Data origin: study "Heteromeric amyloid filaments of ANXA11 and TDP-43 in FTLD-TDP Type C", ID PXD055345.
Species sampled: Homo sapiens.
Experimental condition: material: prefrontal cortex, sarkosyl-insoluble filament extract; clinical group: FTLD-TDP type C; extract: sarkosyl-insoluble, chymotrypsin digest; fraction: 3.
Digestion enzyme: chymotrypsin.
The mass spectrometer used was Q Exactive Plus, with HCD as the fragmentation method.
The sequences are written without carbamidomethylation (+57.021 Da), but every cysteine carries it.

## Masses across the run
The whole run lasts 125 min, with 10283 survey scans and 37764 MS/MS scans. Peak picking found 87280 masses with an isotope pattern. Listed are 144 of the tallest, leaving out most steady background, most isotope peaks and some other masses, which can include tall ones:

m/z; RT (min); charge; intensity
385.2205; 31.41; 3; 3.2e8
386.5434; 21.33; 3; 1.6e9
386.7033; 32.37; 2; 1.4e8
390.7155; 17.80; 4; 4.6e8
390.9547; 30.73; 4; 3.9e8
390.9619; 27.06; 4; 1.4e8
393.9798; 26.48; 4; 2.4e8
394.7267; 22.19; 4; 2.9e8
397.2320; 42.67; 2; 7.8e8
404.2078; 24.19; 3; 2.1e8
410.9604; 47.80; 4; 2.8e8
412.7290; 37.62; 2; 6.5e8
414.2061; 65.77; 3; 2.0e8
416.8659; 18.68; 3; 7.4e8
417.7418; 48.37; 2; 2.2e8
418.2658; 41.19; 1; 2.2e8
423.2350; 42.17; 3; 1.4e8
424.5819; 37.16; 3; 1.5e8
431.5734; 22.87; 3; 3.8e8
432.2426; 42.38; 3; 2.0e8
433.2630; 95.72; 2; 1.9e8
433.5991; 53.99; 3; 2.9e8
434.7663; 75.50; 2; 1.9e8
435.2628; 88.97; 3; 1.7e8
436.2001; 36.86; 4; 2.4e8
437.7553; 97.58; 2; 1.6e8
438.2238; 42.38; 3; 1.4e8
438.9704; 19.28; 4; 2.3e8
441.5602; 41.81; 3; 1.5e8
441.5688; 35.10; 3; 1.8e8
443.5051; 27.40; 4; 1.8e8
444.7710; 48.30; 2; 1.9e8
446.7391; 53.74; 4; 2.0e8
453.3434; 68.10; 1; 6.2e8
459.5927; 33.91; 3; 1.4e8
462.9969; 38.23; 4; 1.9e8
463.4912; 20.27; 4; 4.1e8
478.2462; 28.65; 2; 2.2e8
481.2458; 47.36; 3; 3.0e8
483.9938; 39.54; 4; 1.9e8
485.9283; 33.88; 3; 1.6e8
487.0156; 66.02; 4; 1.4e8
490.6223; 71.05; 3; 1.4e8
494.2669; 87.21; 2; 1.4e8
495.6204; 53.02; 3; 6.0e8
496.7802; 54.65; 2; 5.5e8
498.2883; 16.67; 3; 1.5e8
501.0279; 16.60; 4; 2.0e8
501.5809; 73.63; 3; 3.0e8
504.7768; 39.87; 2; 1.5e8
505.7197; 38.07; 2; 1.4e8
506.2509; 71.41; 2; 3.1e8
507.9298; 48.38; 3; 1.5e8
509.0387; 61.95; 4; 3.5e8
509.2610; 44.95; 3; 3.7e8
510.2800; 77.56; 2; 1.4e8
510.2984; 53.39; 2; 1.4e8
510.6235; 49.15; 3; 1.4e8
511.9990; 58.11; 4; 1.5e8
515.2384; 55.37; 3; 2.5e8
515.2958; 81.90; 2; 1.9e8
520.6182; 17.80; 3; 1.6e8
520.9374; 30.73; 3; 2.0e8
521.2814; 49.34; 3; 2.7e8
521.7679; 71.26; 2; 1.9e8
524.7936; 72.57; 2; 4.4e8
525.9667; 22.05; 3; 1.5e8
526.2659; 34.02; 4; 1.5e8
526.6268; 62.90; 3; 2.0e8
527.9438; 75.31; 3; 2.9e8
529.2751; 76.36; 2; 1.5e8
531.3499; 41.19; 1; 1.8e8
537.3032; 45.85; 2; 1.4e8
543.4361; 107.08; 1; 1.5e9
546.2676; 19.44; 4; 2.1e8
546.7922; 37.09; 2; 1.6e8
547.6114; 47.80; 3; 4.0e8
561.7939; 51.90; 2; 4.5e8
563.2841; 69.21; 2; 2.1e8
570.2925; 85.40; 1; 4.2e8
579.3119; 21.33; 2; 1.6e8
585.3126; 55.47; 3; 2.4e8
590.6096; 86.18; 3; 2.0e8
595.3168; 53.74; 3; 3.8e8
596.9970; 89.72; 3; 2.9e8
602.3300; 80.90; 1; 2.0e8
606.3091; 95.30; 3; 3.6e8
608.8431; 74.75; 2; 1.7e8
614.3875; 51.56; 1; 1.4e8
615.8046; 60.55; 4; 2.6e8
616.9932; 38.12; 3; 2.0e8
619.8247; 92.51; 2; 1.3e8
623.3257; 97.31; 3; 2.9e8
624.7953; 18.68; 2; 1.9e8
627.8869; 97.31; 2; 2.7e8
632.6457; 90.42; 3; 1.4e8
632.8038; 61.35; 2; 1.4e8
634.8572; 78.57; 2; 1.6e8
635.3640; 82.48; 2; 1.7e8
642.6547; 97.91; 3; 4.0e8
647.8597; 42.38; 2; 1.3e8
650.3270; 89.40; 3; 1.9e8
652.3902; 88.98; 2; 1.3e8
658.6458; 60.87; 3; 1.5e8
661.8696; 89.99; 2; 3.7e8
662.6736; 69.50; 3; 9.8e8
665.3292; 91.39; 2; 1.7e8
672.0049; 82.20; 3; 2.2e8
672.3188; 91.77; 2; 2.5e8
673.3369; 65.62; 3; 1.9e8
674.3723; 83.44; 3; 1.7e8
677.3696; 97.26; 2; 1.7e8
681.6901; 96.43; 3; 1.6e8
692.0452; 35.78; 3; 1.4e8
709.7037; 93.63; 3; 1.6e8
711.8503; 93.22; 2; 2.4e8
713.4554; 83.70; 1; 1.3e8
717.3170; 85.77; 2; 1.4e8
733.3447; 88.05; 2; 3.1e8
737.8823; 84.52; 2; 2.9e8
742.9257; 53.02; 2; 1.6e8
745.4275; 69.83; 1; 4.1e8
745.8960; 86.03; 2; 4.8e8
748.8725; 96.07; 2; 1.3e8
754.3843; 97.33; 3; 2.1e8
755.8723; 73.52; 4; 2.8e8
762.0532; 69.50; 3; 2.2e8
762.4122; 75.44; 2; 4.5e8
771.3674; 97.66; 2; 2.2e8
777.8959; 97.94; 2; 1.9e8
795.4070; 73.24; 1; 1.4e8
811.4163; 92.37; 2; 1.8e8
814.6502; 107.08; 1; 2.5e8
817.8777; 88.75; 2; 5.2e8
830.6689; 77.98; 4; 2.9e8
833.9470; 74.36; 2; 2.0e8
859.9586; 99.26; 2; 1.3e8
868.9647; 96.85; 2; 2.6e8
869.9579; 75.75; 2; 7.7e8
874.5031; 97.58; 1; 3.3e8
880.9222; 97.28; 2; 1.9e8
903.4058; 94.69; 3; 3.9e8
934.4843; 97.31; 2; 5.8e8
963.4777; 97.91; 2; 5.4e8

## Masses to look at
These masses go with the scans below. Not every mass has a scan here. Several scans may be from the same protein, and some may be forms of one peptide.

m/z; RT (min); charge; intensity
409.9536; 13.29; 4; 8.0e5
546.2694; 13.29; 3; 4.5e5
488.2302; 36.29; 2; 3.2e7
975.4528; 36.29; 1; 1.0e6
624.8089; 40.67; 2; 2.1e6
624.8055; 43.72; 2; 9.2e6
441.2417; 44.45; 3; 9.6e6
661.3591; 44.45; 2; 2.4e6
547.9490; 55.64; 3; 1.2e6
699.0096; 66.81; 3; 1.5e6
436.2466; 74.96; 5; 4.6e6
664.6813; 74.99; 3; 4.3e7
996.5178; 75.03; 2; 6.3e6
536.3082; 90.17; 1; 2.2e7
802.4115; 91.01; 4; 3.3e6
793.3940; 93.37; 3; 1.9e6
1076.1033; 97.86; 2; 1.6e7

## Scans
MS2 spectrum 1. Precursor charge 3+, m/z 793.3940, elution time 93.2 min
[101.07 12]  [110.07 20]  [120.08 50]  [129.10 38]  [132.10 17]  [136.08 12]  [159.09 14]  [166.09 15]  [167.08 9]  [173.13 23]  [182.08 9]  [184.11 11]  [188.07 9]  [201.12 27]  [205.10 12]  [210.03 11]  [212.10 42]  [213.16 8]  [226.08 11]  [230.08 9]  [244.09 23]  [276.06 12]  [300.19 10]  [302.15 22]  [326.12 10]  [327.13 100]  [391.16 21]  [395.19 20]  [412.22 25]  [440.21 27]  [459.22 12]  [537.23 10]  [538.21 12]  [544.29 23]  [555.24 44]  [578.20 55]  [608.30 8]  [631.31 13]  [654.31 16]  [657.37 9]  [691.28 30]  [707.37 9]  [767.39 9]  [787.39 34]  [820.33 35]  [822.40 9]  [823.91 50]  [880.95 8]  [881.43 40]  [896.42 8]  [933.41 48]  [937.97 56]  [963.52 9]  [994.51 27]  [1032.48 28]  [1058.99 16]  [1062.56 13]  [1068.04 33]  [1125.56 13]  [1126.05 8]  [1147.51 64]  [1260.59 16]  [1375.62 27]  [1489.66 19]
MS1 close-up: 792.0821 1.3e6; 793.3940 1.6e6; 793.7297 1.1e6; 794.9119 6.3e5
What each peak is: y1 at 132.10, y9 at 1062.56, y14^2 at 823.91, y15^2 at 881.43, y16^2 at 937.97, y17^2 at 994.51, y18^2 at 1068.04, y19^2 at 1125.56, b2 at 244.09, b3 at 391.16, b2-H2O at 226.08, b18-NH3^2 at 1058.99, a1 at 101.07, precursor-H2O^3 at 787.39, imm. F at 120.08
Assignment: QDFIIDSREPDATTRVCELL, probability 0.90

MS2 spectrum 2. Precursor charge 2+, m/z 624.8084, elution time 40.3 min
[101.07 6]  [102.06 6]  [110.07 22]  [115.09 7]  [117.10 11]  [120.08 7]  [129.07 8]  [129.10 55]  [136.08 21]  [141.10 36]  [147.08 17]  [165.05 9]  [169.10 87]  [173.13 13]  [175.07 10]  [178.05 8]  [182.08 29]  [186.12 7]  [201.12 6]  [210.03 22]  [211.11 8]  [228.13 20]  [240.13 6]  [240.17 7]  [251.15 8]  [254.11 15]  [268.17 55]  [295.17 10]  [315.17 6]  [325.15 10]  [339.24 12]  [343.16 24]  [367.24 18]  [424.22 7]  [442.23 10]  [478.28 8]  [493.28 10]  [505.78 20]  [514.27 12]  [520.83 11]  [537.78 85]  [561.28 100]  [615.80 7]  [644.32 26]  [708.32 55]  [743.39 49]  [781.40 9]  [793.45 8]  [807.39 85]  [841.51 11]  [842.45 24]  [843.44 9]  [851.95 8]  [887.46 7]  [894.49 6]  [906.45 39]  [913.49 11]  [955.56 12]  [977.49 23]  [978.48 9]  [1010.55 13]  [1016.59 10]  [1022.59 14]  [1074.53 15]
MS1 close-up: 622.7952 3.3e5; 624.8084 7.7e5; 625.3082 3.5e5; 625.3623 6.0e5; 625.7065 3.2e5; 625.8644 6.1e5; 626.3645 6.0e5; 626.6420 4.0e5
What each peak is: y5 at 561.28, y6 at 708.32, y7 at 807.39, y8 at 906.45, y9 at 977.49, y10^2 at 537.78, b2 at 175.07, b4 at 343.16, b5 at 442.23, y6-CH4SO at 644.32, y7-CH4SO at 743.39, y8-CH4SO at 842.45, y9-CH4SO at 913.49, y10-CH4SO^2 at 505.78, b3-H2O at 254.11, b4-H2O at 325.15, b5-H2O at 424.22, a2 at 147.08, a4 at 315.17, precursor-H2O^2 at 615.80, int(PAV) at 268.17, int(PAVV) at 367.24, int(PAVVM[+15.9949]) at 514.27
Assignment: SSPAVVM[+15.9949]PTMGR, probability 0.98

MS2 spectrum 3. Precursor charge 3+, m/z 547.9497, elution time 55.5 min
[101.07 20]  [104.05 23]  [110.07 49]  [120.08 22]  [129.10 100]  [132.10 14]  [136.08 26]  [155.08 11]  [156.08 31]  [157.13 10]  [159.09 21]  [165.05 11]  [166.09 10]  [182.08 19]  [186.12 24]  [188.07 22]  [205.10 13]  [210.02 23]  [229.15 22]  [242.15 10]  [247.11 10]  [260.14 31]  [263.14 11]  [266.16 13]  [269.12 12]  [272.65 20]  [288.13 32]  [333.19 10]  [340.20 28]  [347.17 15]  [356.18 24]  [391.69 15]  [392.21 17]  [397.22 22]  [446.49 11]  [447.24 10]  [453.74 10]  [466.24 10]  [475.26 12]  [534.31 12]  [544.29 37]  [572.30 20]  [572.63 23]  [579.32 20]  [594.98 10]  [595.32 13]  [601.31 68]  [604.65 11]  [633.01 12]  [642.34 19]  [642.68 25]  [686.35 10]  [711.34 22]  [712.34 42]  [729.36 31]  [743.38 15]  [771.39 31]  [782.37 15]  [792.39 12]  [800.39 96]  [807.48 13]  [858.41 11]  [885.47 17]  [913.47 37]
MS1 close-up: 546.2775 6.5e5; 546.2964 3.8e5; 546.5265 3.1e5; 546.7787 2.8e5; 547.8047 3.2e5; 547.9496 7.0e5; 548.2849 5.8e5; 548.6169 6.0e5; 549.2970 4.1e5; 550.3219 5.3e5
What each peak is: y1 at 205.10, y2 at 333.19, y4 at 447.24, y5 at 544.29, y5^2 at 272.65, y6 at 601.31, b7 at 800.39, b8 at 913.47, y7-NH3 at 712.34, b6-H2O at 711.34, b6-H2O^2 at 356.18, b7-H2O at 782.37, b7-H2O^2 at 391.69, a8 at 885.47, int(GPGG) at 269.12, int(PGGK) at 340.20, imm. Q at 101.07, imm. W at 159.09
Assignment: EERNVTAIQGPGGKW, probability 0.99

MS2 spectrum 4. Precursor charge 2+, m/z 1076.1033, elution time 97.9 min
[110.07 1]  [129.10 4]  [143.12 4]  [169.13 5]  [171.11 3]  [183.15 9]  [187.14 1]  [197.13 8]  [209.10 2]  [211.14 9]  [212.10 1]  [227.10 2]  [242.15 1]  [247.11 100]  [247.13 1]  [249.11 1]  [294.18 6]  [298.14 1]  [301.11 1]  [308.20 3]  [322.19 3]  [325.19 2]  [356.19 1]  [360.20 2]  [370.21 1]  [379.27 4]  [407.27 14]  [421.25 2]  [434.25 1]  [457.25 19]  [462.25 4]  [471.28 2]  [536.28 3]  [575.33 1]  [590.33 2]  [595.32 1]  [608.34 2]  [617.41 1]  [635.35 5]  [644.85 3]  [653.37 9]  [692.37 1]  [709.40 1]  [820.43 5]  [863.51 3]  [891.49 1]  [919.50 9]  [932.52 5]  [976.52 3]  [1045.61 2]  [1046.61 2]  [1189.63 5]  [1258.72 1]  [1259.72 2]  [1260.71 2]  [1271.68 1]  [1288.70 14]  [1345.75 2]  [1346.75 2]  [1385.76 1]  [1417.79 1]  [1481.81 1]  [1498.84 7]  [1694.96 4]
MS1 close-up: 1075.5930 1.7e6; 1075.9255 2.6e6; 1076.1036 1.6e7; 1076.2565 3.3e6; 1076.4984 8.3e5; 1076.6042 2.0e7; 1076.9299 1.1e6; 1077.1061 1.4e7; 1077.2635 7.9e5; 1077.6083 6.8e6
What each peak is: y2 at 247.11, y3 at 360.20, y4 at 457.25, y6 at 653.37, y8 at 863.51, b2 at 209.10, b3 at 322.19, b4 at 421.25, b5 at 536.28, b6 at 635.35, b7 at 692.37, b8 at 820.43, b9 at 919.50, b10 at 976.52, b12 at 1189.63, b12^2 at 595.32, b13 at 1288.70, b13^2 at 644.85, b14 at 1385.76, b15 at 1498.84, b17 at 1694.96, b13-NH3 at 1271.68, b15-NH3 at 1481.81, a13 at 1260.71, int(VP-CO) at 169.13, int(PI-CO) at 183.15, int(VP) at 197.13, int(PI) at 211.14, int(PVP) at 294.18, int(PIP) at 308.20, int(VGVN) at 370.21, int(VPIP) at 407.27, imm. H at 110.07
Assignment: AHLVDVGQVGVNVPIPVPLPM, probability 0.99

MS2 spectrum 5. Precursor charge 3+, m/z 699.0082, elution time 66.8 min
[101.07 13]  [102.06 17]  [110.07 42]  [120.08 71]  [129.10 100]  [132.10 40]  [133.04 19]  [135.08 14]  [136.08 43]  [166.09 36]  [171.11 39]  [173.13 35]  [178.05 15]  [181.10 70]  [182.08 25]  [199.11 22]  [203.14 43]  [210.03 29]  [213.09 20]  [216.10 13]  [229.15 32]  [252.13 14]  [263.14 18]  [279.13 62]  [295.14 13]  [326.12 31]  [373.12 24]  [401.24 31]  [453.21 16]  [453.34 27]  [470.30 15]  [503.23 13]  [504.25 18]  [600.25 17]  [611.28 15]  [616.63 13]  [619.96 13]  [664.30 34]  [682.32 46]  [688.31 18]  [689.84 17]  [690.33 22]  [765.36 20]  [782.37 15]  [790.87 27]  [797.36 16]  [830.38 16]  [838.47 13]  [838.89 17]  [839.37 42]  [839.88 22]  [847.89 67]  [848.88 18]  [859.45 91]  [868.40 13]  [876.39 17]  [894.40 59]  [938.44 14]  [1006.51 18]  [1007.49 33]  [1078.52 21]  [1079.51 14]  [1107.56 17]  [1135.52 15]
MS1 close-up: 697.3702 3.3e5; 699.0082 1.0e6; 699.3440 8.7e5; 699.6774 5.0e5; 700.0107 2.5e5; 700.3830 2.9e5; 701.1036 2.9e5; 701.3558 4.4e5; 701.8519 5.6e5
What each peak is: y1 at 132.10, y2 at 203.14, y4 at 401.24, b4 at 453.21, b6 at 611.28, b7 at 682.32, b9 at 894.40, b10 at 1007.49, b10^2 at 504.25, b11 at 1078.52, b14^2 at 689.84, b16^2 at 790.87, b17^2 at 847.89, b7-H2O at 664.30, b9-H2O at 876.39, b17-H2O^2 at 838.89, b17-NH3^2 at 839.37, b19-NH3^2 at 938.44, a1 at 102.06, imm. H at 110.07
Assignment: ESVHGTAPDIAGKDMANPTAL, probability 0.99

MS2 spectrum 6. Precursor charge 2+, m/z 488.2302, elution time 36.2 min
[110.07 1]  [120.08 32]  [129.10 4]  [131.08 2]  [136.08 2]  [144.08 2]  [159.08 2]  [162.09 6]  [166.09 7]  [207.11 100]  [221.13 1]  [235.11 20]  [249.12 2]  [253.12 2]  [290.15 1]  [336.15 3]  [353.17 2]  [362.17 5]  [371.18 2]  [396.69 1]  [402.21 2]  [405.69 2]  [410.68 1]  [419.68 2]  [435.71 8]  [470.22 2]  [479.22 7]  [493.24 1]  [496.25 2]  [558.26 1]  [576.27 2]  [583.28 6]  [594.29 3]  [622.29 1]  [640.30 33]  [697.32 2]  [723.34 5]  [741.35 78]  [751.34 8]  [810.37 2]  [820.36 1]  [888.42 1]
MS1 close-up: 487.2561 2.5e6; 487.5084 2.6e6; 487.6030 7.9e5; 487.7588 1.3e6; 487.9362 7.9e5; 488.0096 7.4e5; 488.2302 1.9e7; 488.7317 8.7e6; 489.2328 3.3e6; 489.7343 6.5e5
What each peak is: y1 at 166.09, y2 at 253.12, y4 at 496.25, y5 at 583.28, y6 at 640.30, y7 at 741.35, y7^2 at 371.18, y8 at 888.42, b2 at 235.11, b3 at 336.15, b7 at 723.34, b7^2 at 362.17, b8 at 810.37, b8^2 at 405.69, y6-H2O at 622.29, y8-H2O^2 at 435.71, b7-H2O^2 at 353.17, b8-H2O^2 at 396.69, a2 at 207.11, precursor-H2O^2 at 479.22, int(TG-CO) at 131.08, int(TG) at 159.08, int(FT-CO) at 221.13, int(FT) at 249.12, int(TGSR) at 402.21, imm. F at 120.08
Assignment: SFTGSRSSF, probability 0.99

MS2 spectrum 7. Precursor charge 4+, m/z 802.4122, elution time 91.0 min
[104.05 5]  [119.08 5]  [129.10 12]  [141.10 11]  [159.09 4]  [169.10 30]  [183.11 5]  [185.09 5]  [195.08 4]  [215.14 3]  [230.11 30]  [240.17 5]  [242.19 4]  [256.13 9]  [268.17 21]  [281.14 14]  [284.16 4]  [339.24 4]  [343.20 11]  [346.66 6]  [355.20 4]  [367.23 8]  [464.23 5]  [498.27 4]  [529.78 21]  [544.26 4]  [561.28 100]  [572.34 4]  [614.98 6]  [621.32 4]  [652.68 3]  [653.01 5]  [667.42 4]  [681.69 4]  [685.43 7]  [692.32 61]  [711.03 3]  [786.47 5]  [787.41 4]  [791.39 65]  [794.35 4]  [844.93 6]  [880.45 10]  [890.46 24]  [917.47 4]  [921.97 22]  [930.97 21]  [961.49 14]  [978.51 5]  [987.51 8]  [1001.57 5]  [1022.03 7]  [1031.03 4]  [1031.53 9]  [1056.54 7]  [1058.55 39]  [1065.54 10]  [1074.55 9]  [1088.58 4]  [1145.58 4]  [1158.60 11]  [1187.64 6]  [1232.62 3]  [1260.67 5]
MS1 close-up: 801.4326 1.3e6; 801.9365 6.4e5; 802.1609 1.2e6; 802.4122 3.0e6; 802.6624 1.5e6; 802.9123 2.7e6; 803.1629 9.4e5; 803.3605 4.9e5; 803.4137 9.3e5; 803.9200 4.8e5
What each peak is: y4 at 464.23, y5 at 561.28, y5^2 at 281.14, y6 at 692.32, y6^2 at 346.66, y7 at 791.39, y8 at 890.46, y9 at 961.49, y10 at 1058.55, y10^2 at 529.78, y11 at 1145.58, y12 at 1232.62, b2 at 230.11, b3 at 343.20, b5 at 572.34, b6 at 685.43, b7 at 786.47, b9 at 1001.57, b10 at 1187.64, b13^2 at 787.41, b14^2 at 844.93, b15^2 at 880.45, b16^2 at 930.97, b17^2 at 987.51, b18^2 at 1031.03, b19^2 at 1074.55, b21^2 at 1158.60, y5-NH3 at 544.26, b6-H2O at 667.42, b16-H2O^2 at 921.97, b17-H2O^2 at 978.51, b18-H2O^2 at 1022.03, b19-H2O^2 at 1065.54, int(PA-CO) at 141.10, int(PA) at 169.10, int(SP) at 185.09, int(TI) at 215.14, int(LK) at 242.19, int(SPA) at 256.13, int(PAV) at 268.17, int(SPAV) at 355.20, int(PAVV) at 367.23, int(PAVVM) at 498.27, imm. M at 104.05, imm. W at 159.09, b18^2 iso1 at 1031.53
Assignment: TQLKTITSQWKEEDATLSSPAVVMPTMGR as its M+1 isotope, probability 0.99

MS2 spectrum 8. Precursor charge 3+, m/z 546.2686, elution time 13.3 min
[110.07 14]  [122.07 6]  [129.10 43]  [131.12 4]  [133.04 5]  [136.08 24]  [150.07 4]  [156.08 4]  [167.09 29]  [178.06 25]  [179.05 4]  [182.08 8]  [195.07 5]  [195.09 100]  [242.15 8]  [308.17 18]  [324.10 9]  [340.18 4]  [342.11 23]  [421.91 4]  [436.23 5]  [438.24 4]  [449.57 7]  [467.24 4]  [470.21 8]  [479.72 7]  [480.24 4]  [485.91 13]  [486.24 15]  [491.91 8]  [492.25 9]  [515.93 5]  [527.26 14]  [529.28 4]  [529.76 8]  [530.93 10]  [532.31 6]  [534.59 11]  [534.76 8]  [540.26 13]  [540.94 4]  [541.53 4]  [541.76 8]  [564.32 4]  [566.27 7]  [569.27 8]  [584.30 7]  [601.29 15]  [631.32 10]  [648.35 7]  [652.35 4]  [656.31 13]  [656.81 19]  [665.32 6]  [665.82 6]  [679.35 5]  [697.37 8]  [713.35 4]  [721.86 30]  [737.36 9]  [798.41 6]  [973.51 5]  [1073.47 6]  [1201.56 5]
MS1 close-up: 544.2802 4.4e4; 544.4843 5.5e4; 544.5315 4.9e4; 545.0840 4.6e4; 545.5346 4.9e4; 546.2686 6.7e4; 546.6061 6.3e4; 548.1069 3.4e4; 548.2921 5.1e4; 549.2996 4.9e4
What each peak is: y1 at 182.08, y2 at 342.11, y3 at 470.21, y4 at 569.27, y5 at 697.37, y6 at 798.41, y7^2 at 479.72, y8 at 1073.47, y9 at 1201.56, y9^2 at 601.29, y10^2 at 665.32, y11^2 at 721.86, y12^3 at 527.26, b2 at 195.09, b3 at 308.17, b4 at 436.23, b5 at 564.32, b6 at 679.35, b6^2 at 340.18, b9^2 at 534.76, b10^2 at 584.30, b11^2 at 648.35, y2-H2O at 324.10, y10-H2O^2 at 656.31, y10-NH3^2 at 656.81, y11-NH3^2 at 713.35, a2 at 167.09, precursor-H2O^3 at 540.26, int(IQ) at 242.15, imm. H at 110.07, imm. C(cam) at 133.04, imm. Y at 136.08, y10^2 iso1 at 665.82
Assignment: GHIQKDCTKVKCY, probability 0.99

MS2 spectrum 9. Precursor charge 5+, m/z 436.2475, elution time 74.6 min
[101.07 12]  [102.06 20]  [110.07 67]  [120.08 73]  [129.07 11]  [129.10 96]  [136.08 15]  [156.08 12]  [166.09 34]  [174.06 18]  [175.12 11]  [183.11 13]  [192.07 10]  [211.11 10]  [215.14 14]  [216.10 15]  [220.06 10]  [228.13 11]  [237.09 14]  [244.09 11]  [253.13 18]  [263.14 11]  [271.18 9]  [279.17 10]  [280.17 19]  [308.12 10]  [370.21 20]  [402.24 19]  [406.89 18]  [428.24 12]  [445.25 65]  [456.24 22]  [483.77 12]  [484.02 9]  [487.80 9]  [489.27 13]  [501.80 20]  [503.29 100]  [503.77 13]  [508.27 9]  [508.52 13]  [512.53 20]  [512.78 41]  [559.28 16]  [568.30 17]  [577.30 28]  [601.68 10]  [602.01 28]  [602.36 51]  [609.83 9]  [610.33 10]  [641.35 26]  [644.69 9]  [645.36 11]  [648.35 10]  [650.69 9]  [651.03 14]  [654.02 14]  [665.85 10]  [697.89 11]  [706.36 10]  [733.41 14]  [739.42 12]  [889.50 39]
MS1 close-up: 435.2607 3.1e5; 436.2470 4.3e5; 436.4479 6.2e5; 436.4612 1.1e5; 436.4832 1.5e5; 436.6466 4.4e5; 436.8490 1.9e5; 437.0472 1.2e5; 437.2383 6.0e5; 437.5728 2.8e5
What each peak is: no assignments
Assignment: not identified

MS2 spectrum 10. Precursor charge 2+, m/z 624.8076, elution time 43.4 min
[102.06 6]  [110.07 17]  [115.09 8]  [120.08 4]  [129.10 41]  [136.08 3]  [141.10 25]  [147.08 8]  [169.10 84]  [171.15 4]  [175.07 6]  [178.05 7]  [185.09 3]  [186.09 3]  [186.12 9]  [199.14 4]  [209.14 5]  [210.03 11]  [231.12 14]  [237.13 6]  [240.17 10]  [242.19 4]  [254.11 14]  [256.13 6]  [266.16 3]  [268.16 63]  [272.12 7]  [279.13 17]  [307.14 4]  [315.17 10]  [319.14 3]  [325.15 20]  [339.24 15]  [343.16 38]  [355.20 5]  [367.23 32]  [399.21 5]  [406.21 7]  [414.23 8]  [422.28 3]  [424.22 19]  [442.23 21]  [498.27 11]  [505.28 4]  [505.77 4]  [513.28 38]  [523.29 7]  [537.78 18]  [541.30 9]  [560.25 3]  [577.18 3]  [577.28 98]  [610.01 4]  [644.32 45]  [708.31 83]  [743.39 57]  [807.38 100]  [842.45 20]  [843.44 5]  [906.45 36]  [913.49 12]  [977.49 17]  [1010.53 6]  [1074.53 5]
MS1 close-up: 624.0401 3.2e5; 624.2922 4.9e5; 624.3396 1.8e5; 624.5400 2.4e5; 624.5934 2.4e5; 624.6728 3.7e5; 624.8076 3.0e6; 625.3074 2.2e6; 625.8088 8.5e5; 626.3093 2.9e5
Same precursor as scan 2, but 3 min later. A modification may sit on another residue here, which would move the fragments between the two sites. The peaks in common include scan 2's b2, b4, b5, y6, y7, y8, y9 and y10^2.
What each peak is: y5 at 577.28, y6 at 708.31, y7 at 807.38, y8 at 906.45, y9 at 977.49, y10^2 at 537.78, b2 at 175.07, b3 at 272.12, b4 at 343.16, b5 at 442.23, b6 at 541.30, y5-CH4SO at 513.28, y5-NH3 at 560.25, y6-CH4SO at 644.32, y7-CH4SO at 743.39, y8-CH4SO at 842.45, y9-CH4SO at 913.49, y10-CH4SO^2 at 505.77, b3-H2O at 254.11, b4-H2O at 325.15, b5-H2O at 424.22, b6-H2O at 523.29, a2 at 147.08, a4 at 315.17, a5 at 414.23, int(PA-CO) at 141.10, int(PA) at 169.10, int(VV-CO) at 171.15, int(SP) at 185.09, int(VV) at 199.14, int(SPA) at 256.13, int(PAV) at 268.16, int(SPAV) at 355.20, int(PAVV) at 367.23, int(PAVVM) at 498.27
Assignment: SSPAVVMPTM[+15.9949]GR, probability 0.99

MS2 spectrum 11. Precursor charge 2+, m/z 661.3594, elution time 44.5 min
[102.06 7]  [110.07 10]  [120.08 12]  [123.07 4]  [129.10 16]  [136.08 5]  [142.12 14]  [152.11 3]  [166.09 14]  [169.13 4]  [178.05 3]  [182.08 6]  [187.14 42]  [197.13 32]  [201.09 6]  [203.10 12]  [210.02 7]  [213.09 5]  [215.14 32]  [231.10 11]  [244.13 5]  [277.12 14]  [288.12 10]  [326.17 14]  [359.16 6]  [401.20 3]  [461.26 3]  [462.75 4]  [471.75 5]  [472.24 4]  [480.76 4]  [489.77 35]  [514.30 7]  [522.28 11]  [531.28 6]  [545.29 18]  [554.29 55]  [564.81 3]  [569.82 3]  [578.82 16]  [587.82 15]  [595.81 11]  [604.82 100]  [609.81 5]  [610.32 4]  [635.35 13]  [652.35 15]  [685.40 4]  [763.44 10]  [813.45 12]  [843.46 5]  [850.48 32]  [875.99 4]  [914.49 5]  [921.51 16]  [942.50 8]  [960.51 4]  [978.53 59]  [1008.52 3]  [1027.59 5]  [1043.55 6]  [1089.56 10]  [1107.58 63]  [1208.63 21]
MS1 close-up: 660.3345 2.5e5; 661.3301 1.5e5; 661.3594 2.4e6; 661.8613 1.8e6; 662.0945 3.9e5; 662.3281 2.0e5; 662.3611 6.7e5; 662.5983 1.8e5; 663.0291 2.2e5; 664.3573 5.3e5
What each peak is: y1 at 166.09, y5 at 635.35, y6 at 763.44, y7 at 850.48, y8 at 921.51, y8^2 at 461.26, y9 at 978.53, y9^2 at 489.77, y10 at 1107.58, y10^2 at 554.29, y11 at 1208.63, y11^2 at 604.82, b2 at 215.14, b4 at 401.20, b8 at 843.46, b10 at 1027.59, b10^2 at 514.30, b11^2 at 578.82, y2-H2O at 277.12, y9-H2O^2 at 480.76, y10-H2O at 1089.56, y10-H2O^2 at 545.29, y11-H2O^2 at 595.81, b2-H2O at 197.13, b3-H2O at 326.17, b11-H2O^2 at 569.82, a2 at 187.14, precursor-H2O^2 at 652.35, int(AE) at 201.09, int(TE-CO) at 203.10, int(TE-H2O) at 213.09, int(TE) at 231.10, int(TEG) at 288.12, int(TEGA) at 359.16, imm. E at 102.06, imm. F at 120.08
Assignment: ITEGASKRIAEF, probability 0.99

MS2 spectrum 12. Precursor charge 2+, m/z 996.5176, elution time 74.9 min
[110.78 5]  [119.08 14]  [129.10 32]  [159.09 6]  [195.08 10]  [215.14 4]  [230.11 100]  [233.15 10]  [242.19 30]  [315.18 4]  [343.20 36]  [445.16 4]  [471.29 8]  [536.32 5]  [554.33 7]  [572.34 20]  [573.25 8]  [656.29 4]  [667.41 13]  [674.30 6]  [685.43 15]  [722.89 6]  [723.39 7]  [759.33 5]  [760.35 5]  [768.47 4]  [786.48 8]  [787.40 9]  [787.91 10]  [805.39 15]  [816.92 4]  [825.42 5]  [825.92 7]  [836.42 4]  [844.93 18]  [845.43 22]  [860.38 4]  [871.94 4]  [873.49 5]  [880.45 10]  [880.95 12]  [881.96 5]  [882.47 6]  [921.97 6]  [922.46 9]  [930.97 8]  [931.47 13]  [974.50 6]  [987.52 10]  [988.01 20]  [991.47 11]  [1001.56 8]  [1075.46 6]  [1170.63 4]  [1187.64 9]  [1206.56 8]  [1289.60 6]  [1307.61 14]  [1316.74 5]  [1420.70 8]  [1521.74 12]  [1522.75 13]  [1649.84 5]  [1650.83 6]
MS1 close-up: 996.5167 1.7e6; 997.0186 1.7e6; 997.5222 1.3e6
What each peak is: y2 at 233.15, y7 at 805.39, y8 at 991.47, y10 at 1206.56, y11 at 1307.61, y12 at 1420.70, y13 at 1521.74, y14 at 1649.84, y14^2 at 825.42, y15^2 at 881.96, b2 at 230.11, b3 at 343.20, b4 at 471.29, b5 at 572.34, b6 at 685.43, b7 at 786.48, b9 at 1001.56, b10 at 1187.64, b12^2 at 722.89, b14^2 at 844.93, b15^2 at 880.45, b16^2 at 930.97, y2-H2O at 215.14, y11-H2O at 1289.60, y14-NH3^2 at 816.92, b5-H2O at 554.33, b6-H2O at 667.41, b7-H2O at 768.47, b16-H2O^2 at 921.97, b16-NH3^2 at 922.46, precursor-H2O^2 at 987.52, precursor-NH3^2 at 988.01, int(LK) at 242.19, int(EEDA) at 445.16, imm. W at 159.09, b12^2 iso1 at 723.39, y14^2 iso1 at 825.92, b14^2 iso1 at 845.43, b15^2 iso1 at 880.95, y15^2 iso1 at 882.47, b16^2 iso1 at 931.47, y13 iso1 at 1522.75, y14 iso1 at 1650.83
Assignment: TQLKTITSQWKEEDATL, probability 0.99

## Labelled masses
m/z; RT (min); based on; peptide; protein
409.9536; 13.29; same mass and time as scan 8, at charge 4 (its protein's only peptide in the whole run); GHIQKDCTKVKCY; CNBP (rests on one peptide)
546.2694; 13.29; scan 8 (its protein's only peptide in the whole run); GHIQKDCTKVKCY; CNBP (rests on one peptide)
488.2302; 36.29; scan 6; SFTGSRSSF; ALDH6A1
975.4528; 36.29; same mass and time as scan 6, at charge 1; SFTGSRSSF; ALDH6A1
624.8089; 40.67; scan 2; SSPAVVM[+15.9949]PTMGR; ALDH6A1
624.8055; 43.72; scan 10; SSPAVVMPTM[+15.9949]GR; ALDH6A1
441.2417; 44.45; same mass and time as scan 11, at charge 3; ITEGASKRIAEF; IDH3A
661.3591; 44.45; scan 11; ITEGASKRIAEF; IDH3A
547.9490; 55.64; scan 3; EERNVTAIQGPGGKW; IDH3A
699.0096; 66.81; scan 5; ESVHGTAPDIAGKDMANPTAL; IDH3A
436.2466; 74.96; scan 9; no label; -
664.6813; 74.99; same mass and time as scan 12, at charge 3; TQLKTITSQWKEEDATL; ALDH6A1
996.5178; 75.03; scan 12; TQLKTITSQWKEEDATL; ALDH6A1
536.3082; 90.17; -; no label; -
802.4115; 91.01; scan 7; TQLKTITSQWKEEDATLSSPAVVMPTMGR as its M+1 isotope; ALDH6A1
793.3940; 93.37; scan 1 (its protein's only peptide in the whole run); QDFIIDSREPDATTRVCELL; TRNT1 (rests on one peptide)
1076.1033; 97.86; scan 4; AHLVDVGQVGVNVPIPVPLPM; ALDH6A1

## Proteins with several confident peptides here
- Scans 2, 4, 6, 7, 10 and 12: 5 peptides of Methylmalonate-semialdehyde/malonate-semialdehyde dehydrogenase [acylating], mitochondrial (ALDH6A1, Q02252). These scans cover residues 461-481, 483-491 and 507-535 of its 535 residues.
- Scans 3, 5 and 11: 3 peptides of Isocitrate dehydrogenase [NAD] subunit alpha, mitochondrial (IDH3A, P50213). These scans cover residues 64-78, 171-182 and 287-307 of its 366 residues.